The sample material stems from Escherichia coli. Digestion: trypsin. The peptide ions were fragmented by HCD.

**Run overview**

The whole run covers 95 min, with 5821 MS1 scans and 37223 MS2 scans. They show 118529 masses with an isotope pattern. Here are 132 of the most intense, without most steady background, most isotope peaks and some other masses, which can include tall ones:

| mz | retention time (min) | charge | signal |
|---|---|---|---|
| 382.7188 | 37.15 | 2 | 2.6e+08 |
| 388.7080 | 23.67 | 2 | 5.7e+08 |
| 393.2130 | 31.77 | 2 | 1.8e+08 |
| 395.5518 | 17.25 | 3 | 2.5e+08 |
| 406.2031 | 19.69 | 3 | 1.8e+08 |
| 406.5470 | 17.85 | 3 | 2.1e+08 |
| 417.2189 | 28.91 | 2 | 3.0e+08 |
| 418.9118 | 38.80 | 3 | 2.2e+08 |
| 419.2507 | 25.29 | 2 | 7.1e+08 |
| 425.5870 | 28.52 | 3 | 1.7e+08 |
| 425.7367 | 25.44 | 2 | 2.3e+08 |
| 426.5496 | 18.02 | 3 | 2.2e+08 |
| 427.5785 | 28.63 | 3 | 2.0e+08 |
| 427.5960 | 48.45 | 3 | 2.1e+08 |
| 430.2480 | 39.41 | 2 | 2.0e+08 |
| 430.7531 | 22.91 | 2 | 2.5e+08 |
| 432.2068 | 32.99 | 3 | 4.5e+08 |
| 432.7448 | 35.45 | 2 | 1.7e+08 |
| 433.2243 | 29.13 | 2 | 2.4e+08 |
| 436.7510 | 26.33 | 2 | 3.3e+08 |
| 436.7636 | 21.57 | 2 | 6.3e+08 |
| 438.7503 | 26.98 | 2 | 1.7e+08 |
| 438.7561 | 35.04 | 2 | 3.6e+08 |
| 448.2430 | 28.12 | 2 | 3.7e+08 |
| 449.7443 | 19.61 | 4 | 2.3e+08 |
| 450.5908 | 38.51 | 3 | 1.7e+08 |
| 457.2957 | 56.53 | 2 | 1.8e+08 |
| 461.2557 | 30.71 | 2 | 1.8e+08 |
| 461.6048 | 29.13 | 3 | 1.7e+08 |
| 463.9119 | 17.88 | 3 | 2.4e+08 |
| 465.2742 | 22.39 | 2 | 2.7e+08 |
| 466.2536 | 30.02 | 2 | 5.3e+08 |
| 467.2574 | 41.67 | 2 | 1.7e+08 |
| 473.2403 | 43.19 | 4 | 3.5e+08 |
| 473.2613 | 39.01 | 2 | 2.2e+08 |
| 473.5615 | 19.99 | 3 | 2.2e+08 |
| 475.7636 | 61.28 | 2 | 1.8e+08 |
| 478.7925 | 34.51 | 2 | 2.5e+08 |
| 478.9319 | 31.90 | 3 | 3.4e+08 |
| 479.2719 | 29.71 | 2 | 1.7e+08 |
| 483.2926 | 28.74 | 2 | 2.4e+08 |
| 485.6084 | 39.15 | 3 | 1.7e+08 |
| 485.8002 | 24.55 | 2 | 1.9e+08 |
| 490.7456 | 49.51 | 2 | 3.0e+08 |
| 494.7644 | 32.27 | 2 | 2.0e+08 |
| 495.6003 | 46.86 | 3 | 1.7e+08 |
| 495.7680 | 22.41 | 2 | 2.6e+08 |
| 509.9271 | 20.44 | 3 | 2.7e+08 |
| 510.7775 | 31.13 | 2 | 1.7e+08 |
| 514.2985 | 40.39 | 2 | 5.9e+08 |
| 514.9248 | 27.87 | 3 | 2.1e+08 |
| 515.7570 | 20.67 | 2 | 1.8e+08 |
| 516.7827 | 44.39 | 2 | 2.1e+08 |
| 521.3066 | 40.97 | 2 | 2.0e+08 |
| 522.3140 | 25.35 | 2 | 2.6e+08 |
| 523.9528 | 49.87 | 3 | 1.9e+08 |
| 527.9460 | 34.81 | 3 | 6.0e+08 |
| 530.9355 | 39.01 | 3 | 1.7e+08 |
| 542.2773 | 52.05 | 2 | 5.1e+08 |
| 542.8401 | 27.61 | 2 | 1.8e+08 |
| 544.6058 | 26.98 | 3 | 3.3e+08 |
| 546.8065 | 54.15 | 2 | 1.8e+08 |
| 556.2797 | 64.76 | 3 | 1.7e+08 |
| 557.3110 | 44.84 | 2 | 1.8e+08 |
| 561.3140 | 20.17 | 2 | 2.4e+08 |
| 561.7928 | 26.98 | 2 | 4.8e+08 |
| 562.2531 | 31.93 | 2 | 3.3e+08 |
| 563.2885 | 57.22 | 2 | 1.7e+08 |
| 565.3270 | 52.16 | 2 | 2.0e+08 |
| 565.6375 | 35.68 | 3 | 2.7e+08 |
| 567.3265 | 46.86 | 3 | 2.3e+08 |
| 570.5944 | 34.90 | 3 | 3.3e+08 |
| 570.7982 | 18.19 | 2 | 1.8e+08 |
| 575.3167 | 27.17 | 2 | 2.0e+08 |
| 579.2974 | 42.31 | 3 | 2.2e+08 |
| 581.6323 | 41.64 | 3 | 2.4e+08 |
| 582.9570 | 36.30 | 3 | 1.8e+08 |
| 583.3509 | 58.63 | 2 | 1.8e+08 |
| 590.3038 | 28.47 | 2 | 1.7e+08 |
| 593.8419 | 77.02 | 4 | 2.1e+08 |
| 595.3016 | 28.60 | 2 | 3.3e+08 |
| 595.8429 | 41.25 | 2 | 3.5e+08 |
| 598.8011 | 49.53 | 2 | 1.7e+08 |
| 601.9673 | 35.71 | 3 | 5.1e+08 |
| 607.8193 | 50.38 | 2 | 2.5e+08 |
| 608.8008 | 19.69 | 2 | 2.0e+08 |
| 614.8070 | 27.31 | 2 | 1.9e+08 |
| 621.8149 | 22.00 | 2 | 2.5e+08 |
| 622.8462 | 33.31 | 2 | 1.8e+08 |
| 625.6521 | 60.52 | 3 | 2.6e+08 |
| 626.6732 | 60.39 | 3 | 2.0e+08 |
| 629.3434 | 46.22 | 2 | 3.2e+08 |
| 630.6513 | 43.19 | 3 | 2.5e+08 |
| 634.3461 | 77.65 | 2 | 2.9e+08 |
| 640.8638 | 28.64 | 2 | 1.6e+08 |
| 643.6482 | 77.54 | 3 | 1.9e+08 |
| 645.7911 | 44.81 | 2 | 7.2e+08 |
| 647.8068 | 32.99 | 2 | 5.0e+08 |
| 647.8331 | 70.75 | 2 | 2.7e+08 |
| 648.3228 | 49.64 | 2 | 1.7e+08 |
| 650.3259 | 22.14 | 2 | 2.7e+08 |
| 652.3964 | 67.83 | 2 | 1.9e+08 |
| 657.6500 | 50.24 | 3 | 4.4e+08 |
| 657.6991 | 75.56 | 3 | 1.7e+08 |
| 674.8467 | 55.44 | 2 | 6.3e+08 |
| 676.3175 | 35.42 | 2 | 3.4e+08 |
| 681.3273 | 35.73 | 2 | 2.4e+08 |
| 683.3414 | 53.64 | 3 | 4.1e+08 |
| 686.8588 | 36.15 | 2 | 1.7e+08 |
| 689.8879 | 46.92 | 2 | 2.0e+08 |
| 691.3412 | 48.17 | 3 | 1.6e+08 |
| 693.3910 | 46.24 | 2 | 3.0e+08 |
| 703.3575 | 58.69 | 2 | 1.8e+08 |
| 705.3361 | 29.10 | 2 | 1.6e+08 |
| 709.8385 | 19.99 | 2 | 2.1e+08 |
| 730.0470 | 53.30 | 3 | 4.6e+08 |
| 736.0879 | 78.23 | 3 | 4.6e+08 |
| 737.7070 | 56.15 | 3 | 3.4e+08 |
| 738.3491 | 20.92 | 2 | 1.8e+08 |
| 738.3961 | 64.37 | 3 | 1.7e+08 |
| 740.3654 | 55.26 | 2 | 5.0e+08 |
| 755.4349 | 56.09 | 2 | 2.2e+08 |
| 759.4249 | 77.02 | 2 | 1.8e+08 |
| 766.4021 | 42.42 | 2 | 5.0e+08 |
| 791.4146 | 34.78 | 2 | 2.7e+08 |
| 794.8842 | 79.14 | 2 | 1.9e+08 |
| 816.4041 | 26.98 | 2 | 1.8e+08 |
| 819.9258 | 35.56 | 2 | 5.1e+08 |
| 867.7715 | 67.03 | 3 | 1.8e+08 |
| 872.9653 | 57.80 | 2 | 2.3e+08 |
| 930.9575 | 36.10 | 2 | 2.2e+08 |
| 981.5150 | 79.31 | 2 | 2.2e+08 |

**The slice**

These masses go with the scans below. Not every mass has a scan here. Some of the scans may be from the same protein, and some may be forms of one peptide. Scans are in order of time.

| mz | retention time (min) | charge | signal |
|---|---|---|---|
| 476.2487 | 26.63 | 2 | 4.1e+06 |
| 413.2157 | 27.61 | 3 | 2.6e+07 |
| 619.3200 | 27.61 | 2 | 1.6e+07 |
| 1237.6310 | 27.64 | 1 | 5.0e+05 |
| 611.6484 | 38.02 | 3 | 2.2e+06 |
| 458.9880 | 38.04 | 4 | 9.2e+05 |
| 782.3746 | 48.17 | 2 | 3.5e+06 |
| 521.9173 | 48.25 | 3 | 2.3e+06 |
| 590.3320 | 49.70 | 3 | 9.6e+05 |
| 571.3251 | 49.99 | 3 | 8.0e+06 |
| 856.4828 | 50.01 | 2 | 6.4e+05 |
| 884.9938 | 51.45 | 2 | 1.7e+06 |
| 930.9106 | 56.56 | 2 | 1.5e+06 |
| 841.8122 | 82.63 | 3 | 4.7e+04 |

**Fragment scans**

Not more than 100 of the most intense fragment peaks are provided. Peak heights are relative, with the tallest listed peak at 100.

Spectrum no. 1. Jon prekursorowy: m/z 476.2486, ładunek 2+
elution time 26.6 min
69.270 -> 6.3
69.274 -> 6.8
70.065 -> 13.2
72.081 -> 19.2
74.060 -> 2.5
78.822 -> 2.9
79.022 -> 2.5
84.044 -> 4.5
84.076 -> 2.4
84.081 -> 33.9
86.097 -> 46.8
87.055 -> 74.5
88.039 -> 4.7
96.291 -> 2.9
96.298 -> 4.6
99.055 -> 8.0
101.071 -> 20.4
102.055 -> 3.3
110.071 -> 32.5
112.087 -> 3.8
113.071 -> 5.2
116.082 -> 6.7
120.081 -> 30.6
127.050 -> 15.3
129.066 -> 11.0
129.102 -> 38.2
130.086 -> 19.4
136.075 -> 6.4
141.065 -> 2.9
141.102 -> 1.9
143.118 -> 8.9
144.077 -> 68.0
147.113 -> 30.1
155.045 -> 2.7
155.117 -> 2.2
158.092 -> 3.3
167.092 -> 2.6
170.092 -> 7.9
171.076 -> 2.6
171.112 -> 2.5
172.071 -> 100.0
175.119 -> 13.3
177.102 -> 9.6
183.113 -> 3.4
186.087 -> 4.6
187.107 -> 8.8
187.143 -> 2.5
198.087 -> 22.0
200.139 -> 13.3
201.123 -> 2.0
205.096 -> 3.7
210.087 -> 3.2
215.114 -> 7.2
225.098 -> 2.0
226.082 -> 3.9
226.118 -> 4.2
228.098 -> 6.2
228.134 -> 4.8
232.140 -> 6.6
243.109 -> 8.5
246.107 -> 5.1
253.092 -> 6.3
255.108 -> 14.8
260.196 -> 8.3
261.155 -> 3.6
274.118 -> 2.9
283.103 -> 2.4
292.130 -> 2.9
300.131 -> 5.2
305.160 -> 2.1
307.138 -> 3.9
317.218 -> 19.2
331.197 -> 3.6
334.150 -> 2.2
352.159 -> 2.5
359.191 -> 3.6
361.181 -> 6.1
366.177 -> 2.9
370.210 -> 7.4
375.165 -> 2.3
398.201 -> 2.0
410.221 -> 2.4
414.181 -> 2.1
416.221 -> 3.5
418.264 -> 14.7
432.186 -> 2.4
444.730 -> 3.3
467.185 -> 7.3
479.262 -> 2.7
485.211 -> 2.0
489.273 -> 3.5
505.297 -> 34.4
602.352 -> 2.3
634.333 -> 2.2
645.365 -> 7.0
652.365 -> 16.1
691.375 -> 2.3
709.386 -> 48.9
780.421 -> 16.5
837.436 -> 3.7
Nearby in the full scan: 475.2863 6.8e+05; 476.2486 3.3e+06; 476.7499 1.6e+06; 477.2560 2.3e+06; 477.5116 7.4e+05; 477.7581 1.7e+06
Hits:
1. [+57.0215]-GGAGFSTGLK (65%)
2. other (35%)
Source protein: NADH-quinone oxidoreductase subunit F (nuoF, P31979), if the peptide is right
Explained peaks: 172.071 b2 | 87.055 a1 | 144.077 a2 | 709.386 y7 | 86.097 L/I immonium | 129.102 y1-H2O | 505.297 y5 | 84.081 K-NH3 immonium | 120.081 F immonium | 147.113 y1 | 101.071 int(GA-CO) | 130.086 y1-NH3 | 317.218 y3 | 780.421 y8 | 652.365 y6 | 418.264 y4 | 129.066 int(GA) | 177.102 int(GF-CO) | 143.118 int(GL-CO) | 243.109 b3 | 260.196 y2 | 215.114 a3 | 228.098 int(STG-H2O) | 300.131 b4 | 246.107 int(STG) | 186.087 int(GAG) | 205.096 int(GF) | 359.191 int(STGL) | 274.118 int(GFS-H2O) | 292.130 int(GFS) | 74.060 T immonium | 171.112 int(GL) | 410.221 y9-H2O++ | 691.375 y7-H2O | 225.098 b3-H2O

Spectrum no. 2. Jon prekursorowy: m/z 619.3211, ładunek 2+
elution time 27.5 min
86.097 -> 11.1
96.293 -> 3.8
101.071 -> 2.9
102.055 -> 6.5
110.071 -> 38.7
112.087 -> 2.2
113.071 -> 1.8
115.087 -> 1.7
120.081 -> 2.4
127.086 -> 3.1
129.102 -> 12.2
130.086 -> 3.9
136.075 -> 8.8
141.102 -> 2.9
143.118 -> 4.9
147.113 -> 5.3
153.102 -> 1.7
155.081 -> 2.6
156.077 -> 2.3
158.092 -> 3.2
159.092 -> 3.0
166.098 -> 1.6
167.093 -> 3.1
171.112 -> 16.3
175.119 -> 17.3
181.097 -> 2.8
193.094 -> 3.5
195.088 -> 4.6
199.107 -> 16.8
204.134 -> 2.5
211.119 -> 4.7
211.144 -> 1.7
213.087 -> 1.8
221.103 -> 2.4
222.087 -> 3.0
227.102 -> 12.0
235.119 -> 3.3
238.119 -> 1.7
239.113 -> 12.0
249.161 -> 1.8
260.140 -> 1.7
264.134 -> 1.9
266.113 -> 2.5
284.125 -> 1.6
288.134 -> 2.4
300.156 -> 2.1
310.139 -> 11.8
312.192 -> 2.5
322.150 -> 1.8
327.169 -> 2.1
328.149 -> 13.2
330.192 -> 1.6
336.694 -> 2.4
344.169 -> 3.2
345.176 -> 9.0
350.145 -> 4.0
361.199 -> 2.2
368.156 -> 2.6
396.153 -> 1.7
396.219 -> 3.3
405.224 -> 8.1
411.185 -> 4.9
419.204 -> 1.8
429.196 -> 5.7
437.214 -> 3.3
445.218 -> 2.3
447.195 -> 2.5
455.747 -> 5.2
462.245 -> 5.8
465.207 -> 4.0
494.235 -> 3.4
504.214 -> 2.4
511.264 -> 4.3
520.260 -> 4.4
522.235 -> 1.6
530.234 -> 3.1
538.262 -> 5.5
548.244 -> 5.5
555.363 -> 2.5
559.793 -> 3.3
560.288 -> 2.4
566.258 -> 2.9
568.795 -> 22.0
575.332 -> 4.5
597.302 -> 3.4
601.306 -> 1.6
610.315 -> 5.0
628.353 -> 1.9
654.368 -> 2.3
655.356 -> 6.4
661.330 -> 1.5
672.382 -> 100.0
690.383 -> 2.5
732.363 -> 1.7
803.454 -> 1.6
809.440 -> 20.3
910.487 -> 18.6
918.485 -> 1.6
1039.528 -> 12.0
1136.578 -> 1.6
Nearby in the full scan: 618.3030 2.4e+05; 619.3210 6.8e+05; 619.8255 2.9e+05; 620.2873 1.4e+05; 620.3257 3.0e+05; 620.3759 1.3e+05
Hits:
1. TPETHPLTWR (99%)
Source protein: NADH-quinone oxidoreductase subunit F (nuoF, P31979)
Explained peaks: 672.382 y5 | 110.071 H immonium | 568.795 y9++ | 809.440 y6 | 910.487 y7 | 175.119 y1 | 199.107 b2 | 171.112 a2 | 328.149 b3 | 1039.528 y8 | 227.102 int(PE) | 239.113 int(TH) | 310.139 b3-H2O | 86.097 L/I immonium | 405.224 y6++ | 102.055 E immonium | 655.356 y5-NH3 | 462.245 y3 | 429.196 b4 | 548.244 b5-H2O | 538.262 a5 | 455.747 y7++ | 610.315 p-H2O++ | 411.185 b4-H2O | 211.119 int(TH-CO) | 575.332 y4 | 511.264 y8-H2O++ | 350.145 int(ETH-H2O) | 465.207 int(PETH) | 235.119 int(HP) | 396.219 y6-H2O++ | 559.793 y9-H2O++ | 158.092 y1-NH3 | 344.169 y2-NH3 | 159.092 W immonium | 566.258 b5 | 181.097 b2-H2O | 368.156 int(ETH) | 312.192 int(PLT) | 288.134 int(TW) | 336.694 y5++ | 221.103 int(TH-H2O) | 445.218 y3-NH3 | 654.368 y5-H2O | 112.087 R-NH3 immonium | 361.199 y2 | 300.156 a3 | 211.144 int(PL) | 260.140 int(TW-CO) | 1136.578 y9

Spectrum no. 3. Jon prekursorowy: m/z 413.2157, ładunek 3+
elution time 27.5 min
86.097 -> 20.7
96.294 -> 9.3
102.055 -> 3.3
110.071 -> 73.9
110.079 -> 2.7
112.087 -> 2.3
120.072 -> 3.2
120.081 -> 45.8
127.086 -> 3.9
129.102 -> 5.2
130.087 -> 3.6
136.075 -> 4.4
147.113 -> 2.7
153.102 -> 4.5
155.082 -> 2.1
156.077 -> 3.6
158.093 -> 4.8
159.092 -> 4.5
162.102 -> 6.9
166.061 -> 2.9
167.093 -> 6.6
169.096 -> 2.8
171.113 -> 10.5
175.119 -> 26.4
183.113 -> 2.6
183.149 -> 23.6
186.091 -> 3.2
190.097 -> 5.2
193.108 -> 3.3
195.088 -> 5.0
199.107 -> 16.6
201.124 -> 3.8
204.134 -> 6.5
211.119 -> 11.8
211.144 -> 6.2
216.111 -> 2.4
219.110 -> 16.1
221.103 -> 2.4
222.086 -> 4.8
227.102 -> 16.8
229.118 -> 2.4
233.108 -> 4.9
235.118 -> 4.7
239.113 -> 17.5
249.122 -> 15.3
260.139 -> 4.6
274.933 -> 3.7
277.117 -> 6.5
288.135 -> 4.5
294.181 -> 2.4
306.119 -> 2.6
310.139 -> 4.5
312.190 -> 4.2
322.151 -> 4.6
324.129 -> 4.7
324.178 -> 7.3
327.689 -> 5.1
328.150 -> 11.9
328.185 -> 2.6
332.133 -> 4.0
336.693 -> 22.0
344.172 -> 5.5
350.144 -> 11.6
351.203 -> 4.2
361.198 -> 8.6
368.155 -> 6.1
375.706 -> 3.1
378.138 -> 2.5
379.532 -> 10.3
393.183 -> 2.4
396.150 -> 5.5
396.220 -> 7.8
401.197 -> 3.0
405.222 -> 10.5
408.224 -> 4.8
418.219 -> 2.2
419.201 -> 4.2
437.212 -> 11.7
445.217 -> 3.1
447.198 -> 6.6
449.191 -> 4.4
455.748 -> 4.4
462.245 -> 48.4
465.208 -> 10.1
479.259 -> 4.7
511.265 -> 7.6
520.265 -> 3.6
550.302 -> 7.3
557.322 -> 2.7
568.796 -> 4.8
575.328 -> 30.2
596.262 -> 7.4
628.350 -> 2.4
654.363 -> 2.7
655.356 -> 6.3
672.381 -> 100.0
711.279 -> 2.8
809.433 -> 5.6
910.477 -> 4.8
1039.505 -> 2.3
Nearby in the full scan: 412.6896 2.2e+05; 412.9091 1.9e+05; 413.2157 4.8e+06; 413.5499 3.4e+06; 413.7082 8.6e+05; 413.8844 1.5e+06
The same neutral mass as scan 2, in a different charge state and at about the same time. The peaks in common include that scan's y4, y5, y5++, y6, y6++, y7, y7++ and y9++.
Hits:
1. TPETHPLTWR (99%)
Source protein: NADH-quinone oxidoreductase subunit F (nuoF, P31979)
Explained peaks: 672.381 y5 | 110.071 H immonium | 462.245 y3 | 575.328 y4 | 175.119 y1 | 183.149 int(PL-CO) | 336.693 y5++ | 86.097 L/I immonium | 239.113 int(TH) | 227.102 int(PE) | 199.107 b2 | 328.150 b3 | 211.119 int(TH-CO) | 350.144 int(ETH-H2O) | 405.222 y6++ | 171.113 a2 | 379.532 y9+++ | 465.208 int(PETH) | 361.198 y2 | 396.220 y6-H2O++ | 511.265 y8-H2O++ | 655.356 y5-NH3 | 211.144 int(PL) | 368.155 int(ETH) | 809.433 y6 | 344.172 y2-NH3 | 327.689 y5-H2O++ | 910.477 y7 | 158.093 y1-NH3 | 568.796 y9++ | 235.118 int(HP) | 260.139 int(TW-CO) | 159.092 W immonium | 310.139 b3-H2O | 288.135 int(TW) | 455.748 y7++ | 312.190 int(PLT) | 520.265 y8++ | 102.055 E immonium | 445.217 y3-NH3 | 557.322 y4-H2O | 654.363 y5-H2O | 328.185 y5-NH3++ | 221.103 int(TH-H2O) | 294.181 int(PLT-H2O) | 112.087 R-NH3 immonium

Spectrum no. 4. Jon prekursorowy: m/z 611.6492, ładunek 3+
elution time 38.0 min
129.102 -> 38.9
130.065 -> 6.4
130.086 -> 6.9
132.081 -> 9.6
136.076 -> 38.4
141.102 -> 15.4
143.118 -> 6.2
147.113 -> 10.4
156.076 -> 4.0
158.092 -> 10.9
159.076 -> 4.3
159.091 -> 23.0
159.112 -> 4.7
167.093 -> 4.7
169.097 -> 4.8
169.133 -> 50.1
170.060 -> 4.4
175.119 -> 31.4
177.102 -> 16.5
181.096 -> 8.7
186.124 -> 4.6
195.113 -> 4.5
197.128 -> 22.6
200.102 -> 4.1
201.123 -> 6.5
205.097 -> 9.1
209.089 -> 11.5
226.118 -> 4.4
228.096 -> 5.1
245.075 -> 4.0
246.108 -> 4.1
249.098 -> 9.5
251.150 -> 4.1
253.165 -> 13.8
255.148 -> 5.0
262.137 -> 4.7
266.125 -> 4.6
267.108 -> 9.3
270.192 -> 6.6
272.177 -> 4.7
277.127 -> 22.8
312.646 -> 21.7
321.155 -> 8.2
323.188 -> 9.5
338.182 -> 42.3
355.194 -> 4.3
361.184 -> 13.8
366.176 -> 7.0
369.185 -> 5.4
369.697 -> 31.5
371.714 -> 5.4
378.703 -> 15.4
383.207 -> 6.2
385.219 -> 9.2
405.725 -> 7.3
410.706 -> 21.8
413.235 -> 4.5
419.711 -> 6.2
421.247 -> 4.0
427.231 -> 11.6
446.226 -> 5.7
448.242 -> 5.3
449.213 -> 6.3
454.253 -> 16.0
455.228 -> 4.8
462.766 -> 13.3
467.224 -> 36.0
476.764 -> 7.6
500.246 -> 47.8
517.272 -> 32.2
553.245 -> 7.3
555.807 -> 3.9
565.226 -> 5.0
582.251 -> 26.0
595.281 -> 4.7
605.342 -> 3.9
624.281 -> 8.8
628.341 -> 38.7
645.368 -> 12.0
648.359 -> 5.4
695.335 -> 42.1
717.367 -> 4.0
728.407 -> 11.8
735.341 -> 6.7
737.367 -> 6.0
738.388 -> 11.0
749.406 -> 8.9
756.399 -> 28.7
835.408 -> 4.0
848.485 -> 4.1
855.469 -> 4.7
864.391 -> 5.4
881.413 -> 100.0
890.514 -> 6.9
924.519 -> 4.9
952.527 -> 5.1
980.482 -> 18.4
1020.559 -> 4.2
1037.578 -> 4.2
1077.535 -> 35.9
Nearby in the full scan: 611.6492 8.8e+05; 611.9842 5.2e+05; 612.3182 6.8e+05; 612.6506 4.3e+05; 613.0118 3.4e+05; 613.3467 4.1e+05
Hits:
1. LRDDKQPVWLDEYR (99%)
Source protein: NADH-quinone oxidoreductase subunit F (nuoF, P31979)
Explained peaks: 881.413 y6 | 169.133 int(PV-CO) | 500.246 b4 | 338.182 y2 | 695.335 y5 | 628.341 b5 | 136.076 Y immonium | 467.224 y3 | 1077.535 y8 | 369.697 b6-H2O++ | 175.119 y1 | 756.399 b6 | 582.251 y4 | 159.091 W immonium | 197.128 int(PV) | 980.482 y7 | 378.703 b6++ | 253.165 b2-NH3 | 728.407 a6 | 427.231 b7++ | 738.388 b6-H2O | 158.092 y1-NH3 | 385.219 b3 | 321.155 y2-NH3 | 476.764 b8++ | 270.192 b2 | 449.213 y3-H2O | 383.207 int(PVW) | 864.391 y6-NH3 | 952.527 b8 | 565.226 y4-NH3 | 924.519 a8 | 226.118 int(QP) | 245.075 int(DE)

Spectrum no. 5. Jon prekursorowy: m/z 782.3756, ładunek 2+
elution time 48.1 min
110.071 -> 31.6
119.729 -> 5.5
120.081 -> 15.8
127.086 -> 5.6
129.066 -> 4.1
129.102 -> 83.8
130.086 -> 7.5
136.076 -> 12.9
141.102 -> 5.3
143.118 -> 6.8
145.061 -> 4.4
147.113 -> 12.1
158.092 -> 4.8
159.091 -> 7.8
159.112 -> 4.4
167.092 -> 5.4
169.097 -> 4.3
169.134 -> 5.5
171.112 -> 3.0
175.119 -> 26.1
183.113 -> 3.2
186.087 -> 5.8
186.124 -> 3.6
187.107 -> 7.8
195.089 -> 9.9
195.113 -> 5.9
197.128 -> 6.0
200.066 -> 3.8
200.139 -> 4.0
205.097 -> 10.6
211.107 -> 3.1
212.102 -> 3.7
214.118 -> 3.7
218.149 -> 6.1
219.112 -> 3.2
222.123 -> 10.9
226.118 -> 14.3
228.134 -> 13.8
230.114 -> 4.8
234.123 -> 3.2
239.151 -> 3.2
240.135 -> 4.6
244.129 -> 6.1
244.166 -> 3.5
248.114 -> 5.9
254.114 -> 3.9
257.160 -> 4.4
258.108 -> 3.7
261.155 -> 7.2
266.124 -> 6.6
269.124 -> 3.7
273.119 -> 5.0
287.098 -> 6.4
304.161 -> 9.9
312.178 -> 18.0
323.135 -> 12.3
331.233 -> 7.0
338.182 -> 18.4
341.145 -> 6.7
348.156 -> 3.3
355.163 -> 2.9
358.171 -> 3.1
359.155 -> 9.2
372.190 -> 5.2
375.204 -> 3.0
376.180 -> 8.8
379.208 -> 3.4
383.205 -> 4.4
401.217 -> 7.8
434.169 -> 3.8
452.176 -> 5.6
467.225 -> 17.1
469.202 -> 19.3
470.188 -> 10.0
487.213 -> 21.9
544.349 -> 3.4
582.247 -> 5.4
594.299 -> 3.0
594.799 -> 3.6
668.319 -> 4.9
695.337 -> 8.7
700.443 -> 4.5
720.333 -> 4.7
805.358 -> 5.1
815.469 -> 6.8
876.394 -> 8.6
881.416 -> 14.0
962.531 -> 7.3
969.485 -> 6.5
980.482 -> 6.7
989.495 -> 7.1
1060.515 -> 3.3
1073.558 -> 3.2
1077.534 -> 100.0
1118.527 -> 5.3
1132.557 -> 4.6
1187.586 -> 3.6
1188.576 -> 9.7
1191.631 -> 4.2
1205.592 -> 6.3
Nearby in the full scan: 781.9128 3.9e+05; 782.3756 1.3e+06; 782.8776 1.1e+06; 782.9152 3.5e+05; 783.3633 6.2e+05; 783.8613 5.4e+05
Relative to scan 4, this peptide measures about 269.19 Da lighter. Recurring here: that scan's y1, y2, y3, y4, y5, y6, y7 and y8. Shifted by that mass: scan 4's b5 to 359.155 (b3 here), b6 to 487.213 (b4 here).
Hits:
1. DDKQPVWLDEYR (99%)
Source protein: NADH-quinone oxidoreductase subunit F (nuoF, P31979)
Explained peaks: 1077.534 y8 | 175.119 y1 | 487.213 b4 | 469.202 b4-H2O | 338.182 y2 | 467.225 y3 | 881.416 y6 | 136.076 Y immonium | 470.188 b4-NH3 | 1188.576 y9-NH3 | 359.155 b3 | 695.337 y5 | 159.091 W immonium | 980.482 y7 | 341.145 b3-H2O | 1205.592 y9 | 582.247 y4 | 372.190 int(DKQ) | 158.092 y1-NH3 | 383.205 int(PVW) | 1187.586 y9-H2O | 594.799 y9-H2O++ isotope | 1060.515 y8-NH3 | 594.299 y9-H2O++

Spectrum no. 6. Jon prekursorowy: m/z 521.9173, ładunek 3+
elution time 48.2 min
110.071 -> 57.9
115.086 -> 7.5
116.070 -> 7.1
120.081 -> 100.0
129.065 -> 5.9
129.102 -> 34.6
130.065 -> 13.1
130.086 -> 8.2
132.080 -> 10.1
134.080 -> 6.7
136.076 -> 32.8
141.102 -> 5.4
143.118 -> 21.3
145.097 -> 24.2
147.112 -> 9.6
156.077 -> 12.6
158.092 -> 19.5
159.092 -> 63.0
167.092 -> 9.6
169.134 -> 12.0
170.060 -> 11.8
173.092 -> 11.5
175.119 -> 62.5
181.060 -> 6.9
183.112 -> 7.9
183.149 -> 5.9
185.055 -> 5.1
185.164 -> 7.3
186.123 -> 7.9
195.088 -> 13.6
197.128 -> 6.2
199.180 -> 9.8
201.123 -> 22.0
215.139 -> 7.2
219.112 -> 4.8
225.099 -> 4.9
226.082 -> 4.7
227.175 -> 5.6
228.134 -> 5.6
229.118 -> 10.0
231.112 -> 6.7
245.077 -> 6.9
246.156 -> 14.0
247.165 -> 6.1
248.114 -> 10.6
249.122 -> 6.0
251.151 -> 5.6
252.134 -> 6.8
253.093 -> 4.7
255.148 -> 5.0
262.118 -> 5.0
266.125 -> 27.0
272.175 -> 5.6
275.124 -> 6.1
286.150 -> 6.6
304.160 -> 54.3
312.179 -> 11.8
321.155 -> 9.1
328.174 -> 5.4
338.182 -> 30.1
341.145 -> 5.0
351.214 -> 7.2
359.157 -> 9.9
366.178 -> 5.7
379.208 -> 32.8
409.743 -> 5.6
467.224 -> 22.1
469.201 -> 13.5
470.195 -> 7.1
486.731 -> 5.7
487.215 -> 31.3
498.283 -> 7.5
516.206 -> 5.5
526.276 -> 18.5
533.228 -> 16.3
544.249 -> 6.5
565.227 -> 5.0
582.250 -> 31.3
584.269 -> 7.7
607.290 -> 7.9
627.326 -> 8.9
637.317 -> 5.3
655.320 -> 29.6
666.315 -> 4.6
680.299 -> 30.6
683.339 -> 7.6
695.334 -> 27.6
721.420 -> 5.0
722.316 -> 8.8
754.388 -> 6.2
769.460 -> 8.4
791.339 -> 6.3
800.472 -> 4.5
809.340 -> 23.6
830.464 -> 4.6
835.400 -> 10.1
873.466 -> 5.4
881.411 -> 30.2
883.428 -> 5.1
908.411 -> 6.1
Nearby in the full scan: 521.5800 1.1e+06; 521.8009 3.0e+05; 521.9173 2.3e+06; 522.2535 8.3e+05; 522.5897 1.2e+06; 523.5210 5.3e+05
The same neutral mass as scan 5, in a different charge state and at about the same time. Shared peaks include scan 5's b3, b4, y1, y2, y3, y4, y5 and y6.
Hits:
1. DDKQPVWLDEYR (99%)
Source protein: NADH-quinone oxidoreductase subunit F (nuoF, P31979)
Explained peaks: 159.092 W immonium | 175.119 y1 | 136.076 Y immonium | 487.215 b4 | 582.250 y4 | 881.411 y6 | 338.182 y2 | 695.334 y5 | 467.224 y3 | 158.092 y1-NH3 | 469.201 b4-H2O | 359.157 b3 | 321.155 y2-NH3 | 584.269 b5 | 683.339 b6 | 341.145 b3-H2O | 565.227 y4-NH3

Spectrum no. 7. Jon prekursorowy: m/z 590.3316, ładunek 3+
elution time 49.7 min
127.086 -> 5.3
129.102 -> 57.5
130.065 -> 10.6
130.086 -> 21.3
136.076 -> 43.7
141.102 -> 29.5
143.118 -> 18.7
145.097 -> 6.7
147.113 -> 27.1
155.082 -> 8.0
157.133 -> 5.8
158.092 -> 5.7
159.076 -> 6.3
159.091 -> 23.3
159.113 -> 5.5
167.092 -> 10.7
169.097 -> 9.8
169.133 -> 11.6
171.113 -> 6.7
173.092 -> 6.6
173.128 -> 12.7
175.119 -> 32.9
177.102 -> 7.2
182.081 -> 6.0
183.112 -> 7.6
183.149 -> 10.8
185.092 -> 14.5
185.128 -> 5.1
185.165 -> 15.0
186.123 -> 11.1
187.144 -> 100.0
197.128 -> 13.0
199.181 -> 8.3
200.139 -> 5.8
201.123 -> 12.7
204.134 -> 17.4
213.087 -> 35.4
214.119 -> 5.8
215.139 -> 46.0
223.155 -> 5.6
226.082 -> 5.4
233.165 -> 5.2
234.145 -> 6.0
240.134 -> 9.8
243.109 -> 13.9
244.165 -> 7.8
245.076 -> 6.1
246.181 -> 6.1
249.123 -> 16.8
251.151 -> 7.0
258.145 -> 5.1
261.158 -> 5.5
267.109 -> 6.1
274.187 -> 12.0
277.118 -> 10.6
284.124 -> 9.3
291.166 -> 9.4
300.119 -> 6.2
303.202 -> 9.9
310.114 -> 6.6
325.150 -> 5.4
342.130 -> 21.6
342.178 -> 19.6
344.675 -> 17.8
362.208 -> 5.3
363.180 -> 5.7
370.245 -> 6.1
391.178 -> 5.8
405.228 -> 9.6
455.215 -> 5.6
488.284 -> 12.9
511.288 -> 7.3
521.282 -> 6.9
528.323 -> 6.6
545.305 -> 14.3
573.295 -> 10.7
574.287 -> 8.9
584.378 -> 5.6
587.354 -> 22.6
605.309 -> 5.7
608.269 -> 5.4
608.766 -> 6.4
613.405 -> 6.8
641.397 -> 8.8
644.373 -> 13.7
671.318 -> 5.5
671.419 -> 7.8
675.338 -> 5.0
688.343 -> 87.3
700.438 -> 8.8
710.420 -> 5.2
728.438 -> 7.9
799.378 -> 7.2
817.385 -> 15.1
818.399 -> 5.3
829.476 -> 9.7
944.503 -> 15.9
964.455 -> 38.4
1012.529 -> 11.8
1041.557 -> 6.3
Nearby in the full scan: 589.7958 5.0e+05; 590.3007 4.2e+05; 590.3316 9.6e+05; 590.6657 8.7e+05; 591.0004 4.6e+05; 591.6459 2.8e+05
Hits:
1. [+57.0215]-KALTGLSPDEIVNQVK (35%)
2. other (65%)
Source protein: NADH-quinone oxidoreductase subunit F (nuoF, P31979), if the peptide is right
Explained peaks: 129.102 y1-H2O | 147.113 y1 | 587.354 y5 | 130.086 y1-NH3 | 944.503 y8 | 488.284 y4 | 186.123 b1 | 240.134 b2-NH3 | 829.476 y7 | 700.438 y6 | 641.397 b6 | 728.438 b7 | 511.288 b5-NH3 | 521.282 y9++ | 613.405 a6 | 1041.557 y9 | 246.181 y2 | 370.245 b3 | 710.420 b7-H2O

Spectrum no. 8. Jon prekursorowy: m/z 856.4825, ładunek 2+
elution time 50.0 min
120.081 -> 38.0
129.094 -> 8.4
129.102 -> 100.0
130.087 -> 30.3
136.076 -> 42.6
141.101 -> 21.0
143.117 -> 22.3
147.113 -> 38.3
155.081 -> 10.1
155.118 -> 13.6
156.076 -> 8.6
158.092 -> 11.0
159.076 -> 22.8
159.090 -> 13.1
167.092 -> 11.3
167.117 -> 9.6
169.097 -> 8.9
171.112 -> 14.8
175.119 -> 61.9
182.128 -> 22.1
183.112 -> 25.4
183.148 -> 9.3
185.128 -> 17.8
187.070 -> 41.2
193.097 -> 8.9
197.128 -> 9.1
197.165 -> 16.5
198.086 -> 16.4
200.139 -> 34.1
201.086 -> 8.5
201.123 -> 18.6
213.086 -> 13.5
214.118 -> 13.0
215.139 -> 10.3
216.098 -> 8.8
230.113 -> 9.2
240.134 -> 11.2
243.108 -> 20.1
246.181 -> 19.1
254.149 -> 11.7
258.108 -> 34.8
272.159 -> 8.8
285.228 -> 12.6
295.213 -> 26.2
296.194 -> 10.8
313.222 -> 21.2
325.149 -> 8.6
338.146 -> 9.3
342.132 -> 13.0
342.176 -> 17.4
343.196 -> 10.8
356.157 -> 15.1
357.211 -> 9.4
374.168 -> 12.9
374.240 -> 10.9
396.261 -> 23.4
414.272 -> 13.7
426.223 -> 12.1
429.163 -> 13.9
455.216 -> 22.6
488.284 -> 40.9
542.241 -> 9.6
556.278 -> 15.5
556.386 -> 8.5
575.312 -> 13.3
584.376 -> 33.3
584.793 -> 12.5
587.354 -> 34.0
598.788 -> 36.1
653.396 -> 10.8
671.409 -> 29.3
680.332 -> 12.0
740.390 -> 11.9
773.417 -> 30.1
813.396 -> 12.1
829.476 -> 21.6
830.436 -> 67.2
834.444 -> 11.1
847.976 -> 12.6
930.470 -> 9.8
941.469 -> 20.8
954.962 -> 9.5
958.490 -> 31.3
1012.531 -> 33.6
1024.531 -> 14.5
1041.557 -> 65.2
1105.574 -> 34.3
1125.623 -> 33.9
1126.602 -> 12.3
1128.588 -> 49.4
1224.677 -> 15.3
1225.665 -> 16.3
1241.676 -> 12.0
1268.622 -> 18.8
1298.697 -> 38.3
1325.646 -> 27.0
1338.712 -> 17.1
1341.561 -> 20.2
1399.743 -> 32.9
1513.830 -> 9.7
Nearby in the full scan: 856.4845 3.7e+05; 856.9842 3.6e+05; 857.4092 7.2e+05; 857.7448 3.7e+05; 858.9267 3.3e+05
Hits:
1. KALTGLSPDEIVNQVK (99%)
Source protein: NADH-quinone oxidoreductase subunit F (nuoF, P31979)
Explained peaks: 129.102 y1-H2O | 1041.557 y9 | 1128.588 y10 | 488.284 y4 | 147.113 y1 | 1298.697 y12 | 200.139 b2 | 587.354 y5 | 1125.623 b11 | 1012.531 b10 | 584.376 b6 | 1399.743 y13 | 130.087 y1-NH3 | 671.409 b7 | 295.213 b3-H2O | 183.112 b2-NH3 | 396.261 b4-H2O | 455.216 int(PDEI) | 182.128 b2-H2O | 829.476 y7 | 313.222 b3 | 246.181 y2 | 342.176 int(VNQ) | 1338.712 b13 | 556.278 y10-NH3++ | 1224.677 b12 | 1024.531 y9-NH3 | 429.163 int(SPDE) | 414.272 b4 | 342.132 int(PDE) | 285.228 a3 | 847.976 p-NH3++ | 1241.676 y11 | 254.149 int(LTG-H2O) | 374.240 y3 | 653.396 b7-H2O | 343.196 int(ALTG) | 296.194 b3-NH3 | 357.211 y3-NH3 | 272.159 int(LTG) | 556.386 a6

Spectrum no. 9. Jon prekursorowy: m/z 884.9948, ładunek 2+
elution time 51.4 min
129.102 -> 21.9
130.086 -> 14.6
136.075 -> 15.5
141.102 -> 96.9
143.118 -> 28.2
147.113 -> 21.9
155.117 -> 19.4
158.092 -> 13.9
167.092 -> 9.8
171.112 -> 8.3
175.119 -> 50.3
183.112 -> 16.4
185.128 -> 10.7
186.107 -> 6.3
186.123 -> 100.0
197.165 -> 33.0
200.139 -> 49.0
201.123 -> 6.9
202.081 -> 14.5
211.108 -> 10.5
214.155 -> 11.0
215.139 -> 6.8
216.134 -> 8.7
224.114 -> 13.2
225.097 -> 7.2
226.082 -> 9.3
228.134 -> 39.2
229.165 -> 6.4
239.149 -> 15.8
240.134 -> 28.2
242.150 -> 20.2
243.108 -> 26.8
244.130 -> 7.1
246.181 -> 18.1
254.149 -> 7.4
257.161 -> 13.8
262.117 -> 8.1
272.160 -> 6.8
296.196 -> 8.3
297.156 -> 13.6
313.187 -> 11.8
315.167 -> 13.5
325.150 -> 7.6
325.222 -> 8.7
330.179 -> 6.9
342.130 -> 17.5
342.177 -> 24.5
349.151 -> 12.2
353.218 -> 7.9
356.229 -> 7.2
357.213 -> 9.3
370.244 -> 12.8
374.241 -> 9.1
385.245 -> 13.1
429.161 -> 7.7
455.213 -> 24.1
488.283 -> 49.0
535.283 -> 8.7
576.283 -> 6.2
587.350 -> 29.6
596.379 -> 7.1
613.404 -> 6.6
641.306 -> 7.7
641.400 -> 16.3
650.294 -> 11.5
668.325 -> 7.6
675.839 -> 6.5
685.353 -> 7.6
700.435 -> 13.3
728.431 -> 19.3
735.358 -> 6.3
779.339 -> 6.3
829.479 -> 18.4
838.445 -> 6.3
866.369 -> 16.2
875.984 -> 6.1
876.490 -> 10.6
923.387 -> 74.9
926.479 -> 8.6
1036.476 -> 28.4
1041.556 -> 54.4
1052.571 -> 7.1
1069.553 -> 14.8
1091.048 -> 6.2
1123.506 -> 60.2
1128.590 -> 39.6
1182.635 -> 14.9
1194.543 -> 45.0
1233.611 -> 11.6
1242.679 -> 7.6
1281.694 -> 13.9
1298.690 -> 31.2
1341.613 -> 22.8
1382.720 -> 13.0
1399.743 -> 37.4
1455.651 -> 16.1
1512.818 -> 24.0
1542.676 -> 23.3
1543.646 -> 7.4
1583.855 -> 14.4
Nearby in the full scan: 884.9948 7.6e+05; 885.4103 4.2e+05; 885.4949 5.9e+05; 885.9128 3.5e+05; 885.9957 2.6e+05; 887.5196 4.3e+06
Compared with scan 8, the neutral mass is about 57.02 Da heavier. The peaks in common include scan 8's y3, y4, y5, y7, y9, y10, y12 and y13. Moved by the same mass: scan 8's b2 to 257.161, b3 to 370.244, b6 to 641.400, b7 to 728.431, b10 to 1069.553.
Hits:
1. [+57.0215]-KALTGLSPDEIVNQVK (75%)
2. K[+57.0215]ALTGLSPDEIVNQVK (15%)
Too few site-determining ions to place the modification firmly.
Source protein: NADH-quinone oxidoreductase subunit F (nuoF, P31979)
Explained peaks, assuming the first: 186.123 b1 | 1041.556 y9 | 488.283 y4 | 1128.590 y10 | 1399.743 y13 | 1298.690 y12 | 587.350 y5 | 240.134 b2-NH3 | 342.177 int(VNQ) | 455.213 int(PDEI) | 1512.818 y14 | 129.102 y1-H2O | 147.113 y1 | 728.431 b7 | 829.479 y7 | 246.181 y2 | 342.130 int(PDE) | 641.400 b6 | 239.149 b2-H2O | 1182.635 b11 | 1069.553 b10 | 130.086 y1-NH3 | 1583.855 y15 | 1281.694 b12 | 257.161 b2 | 700.435 y6 | 385.245 int(LTGL) | 1382.720 y13-NH3 | 370.244 b3 | 876.490 p-H2O++ isotope | 357.213 y3-NH3 | 374.241 y3 | 535.283 b10++ | 353.218 b3-NH3 | 429.161 int(SPDE) | 668.325 int(PDEIVN) | 254.149 int(LTG-H2O) | 356.229 y3-H2O | 272.160 int(LTG) | 613.404 a6 | 229.165 a2 | 875.984 p-H2O++

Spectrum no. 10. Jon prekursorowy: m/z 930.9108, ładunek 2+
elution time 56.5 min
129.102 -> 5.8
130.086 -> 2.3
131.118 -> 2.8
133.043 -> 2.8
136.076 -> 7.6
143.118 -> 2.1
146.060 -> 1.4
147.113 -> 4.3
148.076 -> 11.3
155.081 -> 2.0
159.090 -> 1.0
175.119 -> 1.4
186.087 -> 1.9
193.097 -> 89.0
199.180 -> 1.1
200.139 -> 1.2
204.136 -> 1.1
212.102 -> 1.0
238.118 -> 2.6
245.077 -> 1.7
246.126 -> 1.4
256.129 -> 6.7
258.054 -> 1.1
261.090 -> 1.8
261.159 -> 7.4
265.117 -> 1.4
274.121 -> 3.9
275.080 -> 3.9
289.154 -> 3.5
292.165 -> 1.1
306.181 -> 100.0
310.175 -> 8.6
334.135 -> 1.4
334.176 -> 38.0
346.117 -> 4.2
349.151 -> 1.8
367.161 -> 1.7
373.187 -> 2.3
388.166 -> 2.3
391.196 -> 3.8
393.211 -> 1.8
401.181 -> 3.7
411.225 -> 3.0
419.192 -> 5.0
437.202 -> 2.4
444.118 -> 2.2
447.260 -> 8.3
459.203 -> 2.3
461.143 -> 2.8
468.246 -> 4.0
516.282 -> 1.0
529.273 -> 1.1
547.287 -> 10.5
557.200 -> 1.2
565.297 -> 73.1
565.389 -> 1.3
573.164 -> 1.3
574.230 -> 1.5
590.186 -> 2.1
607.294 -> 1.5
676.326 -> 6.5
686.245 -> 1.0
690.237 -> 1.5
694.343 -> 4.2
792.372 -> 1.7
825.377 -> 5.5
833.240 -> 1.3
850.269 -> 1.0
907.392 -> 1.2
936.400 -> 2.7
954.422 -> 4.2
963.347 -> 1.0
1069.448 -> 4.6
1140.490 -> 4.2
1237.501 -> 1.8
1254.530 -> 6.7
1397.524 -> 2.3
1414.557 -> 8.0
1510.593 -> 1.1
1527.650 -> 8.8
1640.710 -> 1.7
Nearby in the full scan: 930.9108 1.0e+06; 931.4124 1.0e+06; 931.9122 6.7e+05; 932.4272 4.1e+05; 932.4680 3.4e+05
Hits:
1. [+57.0215]-YLLC[+57.0215]NADEMEPGTYK (85%)
2. other (15%)
Source protein: NADH-quinone oxidoreductase subunit F (nuoF, P31979)
Explained peaks: 306.181 a2 | 193.097 a1 | 565.297 y5 | 334.176 b2 | 547.287 y5-H2O | 1527.650 y13 | 310.175 y2 | 447.260 b3 | 1414.557 y12 | 136.076 Y immonium | 256.129 int(PGT) | 1254.530 y11 | 676.326 y6-H2O | 129.102 y1-H2O | 825.377 y7 | 419.192 int(PGTY) | 1069.448 y9 | 147.113 y1 | 694.343 y6 | 346.117 int(C[+57.0215]NA) | 1140.490 y10 | 954.422 y8 | 468.246 y4 | 274.121 int(LC[+57.0215]) | 275.080 int(C[+57.0215]N) | 411.225 y3 | 461.143 int(C[+57.0215]NAD) | 133.043 C(cam) immonium | 238.118 int(PGT-H2O) | 1397.524 y12-NH3 | 130.086 y1-NH3 | 388.166 int(LC[+57.0215]N) | 459.203 int(LC[+57.0215]NA) | 155.081 int(PG) | 186.087 int(NA) | 261.090 int(EM) | 393.211 y3-H2O | 1237.501 y11-NH3 | 1640.710 y14 | 245.077 int(DE) | 792.372 b6 | 607.294 b4 | 265.117 int(TY) | 246.126 int(LC[+57.0215]-CO) | 907.392 b7 | 292.165 y2-H2O

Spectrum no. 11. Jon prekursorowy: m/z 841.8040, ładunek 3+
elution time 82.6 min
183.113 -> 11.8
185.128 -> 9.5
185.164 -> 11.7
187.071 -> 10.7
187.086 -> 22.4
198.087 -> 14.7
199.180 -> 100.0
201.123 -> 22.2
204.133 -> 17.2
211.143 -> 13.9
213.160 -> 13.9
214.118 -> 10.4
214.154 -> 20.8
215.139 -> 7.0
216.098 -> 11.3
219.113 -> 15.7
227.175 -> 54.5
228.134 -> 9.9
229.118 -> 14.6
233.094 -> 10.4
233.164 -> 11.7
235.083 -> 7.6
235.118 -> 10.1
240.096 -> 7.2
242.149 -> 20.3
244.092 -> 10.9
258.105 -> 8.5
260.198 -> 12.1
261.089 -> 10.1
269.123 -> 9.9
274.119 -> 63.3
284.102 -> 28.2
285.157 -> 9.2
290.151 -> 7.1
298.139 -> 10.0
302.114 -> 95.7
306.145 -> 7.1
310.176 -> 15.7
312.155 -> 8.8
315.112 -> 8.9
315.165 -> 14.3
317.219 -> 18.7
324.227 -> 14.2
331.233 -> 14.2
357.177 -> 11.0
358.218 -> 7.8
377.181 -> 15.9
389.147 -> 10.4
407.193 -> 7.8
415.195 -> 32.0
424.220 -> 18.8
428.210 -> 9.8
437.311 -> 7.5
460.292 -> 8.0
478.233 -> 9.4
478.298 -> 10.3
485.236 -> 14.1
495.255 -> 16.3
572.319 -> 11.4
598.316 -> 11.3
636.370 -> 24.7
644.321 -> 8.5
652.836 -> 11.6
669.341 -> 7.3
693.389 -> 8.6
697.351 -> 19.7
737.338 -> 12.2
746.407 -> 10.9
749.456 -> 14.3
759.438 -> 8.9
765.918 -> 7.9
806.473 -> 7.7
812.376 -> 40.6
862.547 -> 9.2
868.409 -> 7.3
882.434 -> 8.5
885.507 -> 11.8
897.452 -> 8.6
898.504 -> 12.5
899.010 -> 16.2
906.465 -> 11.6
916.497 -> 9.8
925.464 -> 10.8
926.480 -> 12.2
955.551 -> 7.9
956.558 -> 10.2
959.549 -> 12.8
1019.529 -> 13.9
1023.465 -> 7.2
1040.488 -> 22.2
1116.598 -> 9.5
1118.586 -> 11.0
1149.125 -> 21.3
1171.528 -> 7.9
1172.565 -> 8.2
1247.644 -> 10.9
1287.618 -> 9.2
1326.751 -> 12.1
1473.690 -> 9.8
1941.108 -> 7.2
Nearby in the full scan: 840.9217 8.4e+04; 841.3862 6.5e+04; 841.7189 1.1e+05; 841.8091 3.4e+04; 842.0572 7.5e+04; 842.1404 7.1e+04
Hits:
1. LLMEQLPH[+57.0215]LLVEGMLISAFALK (70%)
2. other (30%)
Source protein: NADH-quinone oxidoreductase subunit F (nuoF, P31979), if the peptide is right
Explained peaks: 199.180 a2 | 227.175 b2 | 636.370 y6 | 1149.125 y20++ | 899.010 y16++ isotope | 377.181 int(SAFA) | 310.176 y6-NH3++ | 749.456 y7 | 331.233 y3 | 1019.529 b8 | 898.504 y16++ | 1326.751 b11-H2O | 260.198 y2 | 389.147 int(MEQ) | 478.298 y4 | 862.547 y8 | 460.292 y4-H2O | 765.918 b13++ | 358.218 b3 | 306.145 int(SAF) | 290.151 int(AFA)

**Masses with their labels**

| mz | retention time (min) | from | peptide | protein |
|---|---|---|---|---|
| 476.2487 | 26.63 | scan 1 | [+57.0215]-GGAGFSTGLK (uncertain) | nuoF, if the peptide is right |
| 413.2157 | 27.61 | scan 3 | TPETHPLTWR | nuoF |
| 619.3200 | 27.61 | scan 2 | TPETHPLTWR | nuoF |
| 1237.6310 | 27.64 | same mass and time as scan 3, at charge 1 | TPETHPLTWR | nuoF |
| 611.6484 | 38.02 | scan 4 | LRDDKQPVWLDEYR | nuoF |
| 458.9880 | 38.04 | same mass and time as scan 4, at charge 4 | LRDDKQPVWLDEYR | nuoF |
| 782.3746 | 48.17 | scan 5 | DDKQPVWLDEYR | nuoF |
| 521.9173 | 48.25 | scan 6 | DDKQPVWLDEYR | nuoF |
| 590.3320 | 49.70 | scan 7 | [+57.0215]-KALTGLSPDEIVNQVK (only a guess) | nuoF, if the peptide is right |
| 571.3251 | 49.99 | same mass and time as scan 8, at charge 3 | KALTGLSPDEIVNQVK | nuoF |
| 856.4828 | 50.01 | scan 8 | KALTGLSPDEIVNQVK | nuoF |
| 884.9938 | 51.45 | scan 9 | [+57.0215]-KALTGLSPDEIVNQVK (site uncertain) | nuoF |
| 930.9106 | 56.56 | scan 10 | [+57.0215]-YLLC[+57.0215]NADEMEPGTYK | nuoF |
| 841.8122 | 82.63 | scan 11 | LLMEQLPH[+57.0215]LLVEGMLISAFALK (uncertain) | nuoF, if the peptide is right |

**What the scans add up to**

- Scans 2, 3, 4, 5, 6, 8, 9 and 10: 5 peptides of NADH-quinone oxidoreductase subunit F (nuoF, P31979). These scans cover residues 7-30, 40-55 and 86-100 of its 445 residues. Scans 1, 7 and 11 may belong here too.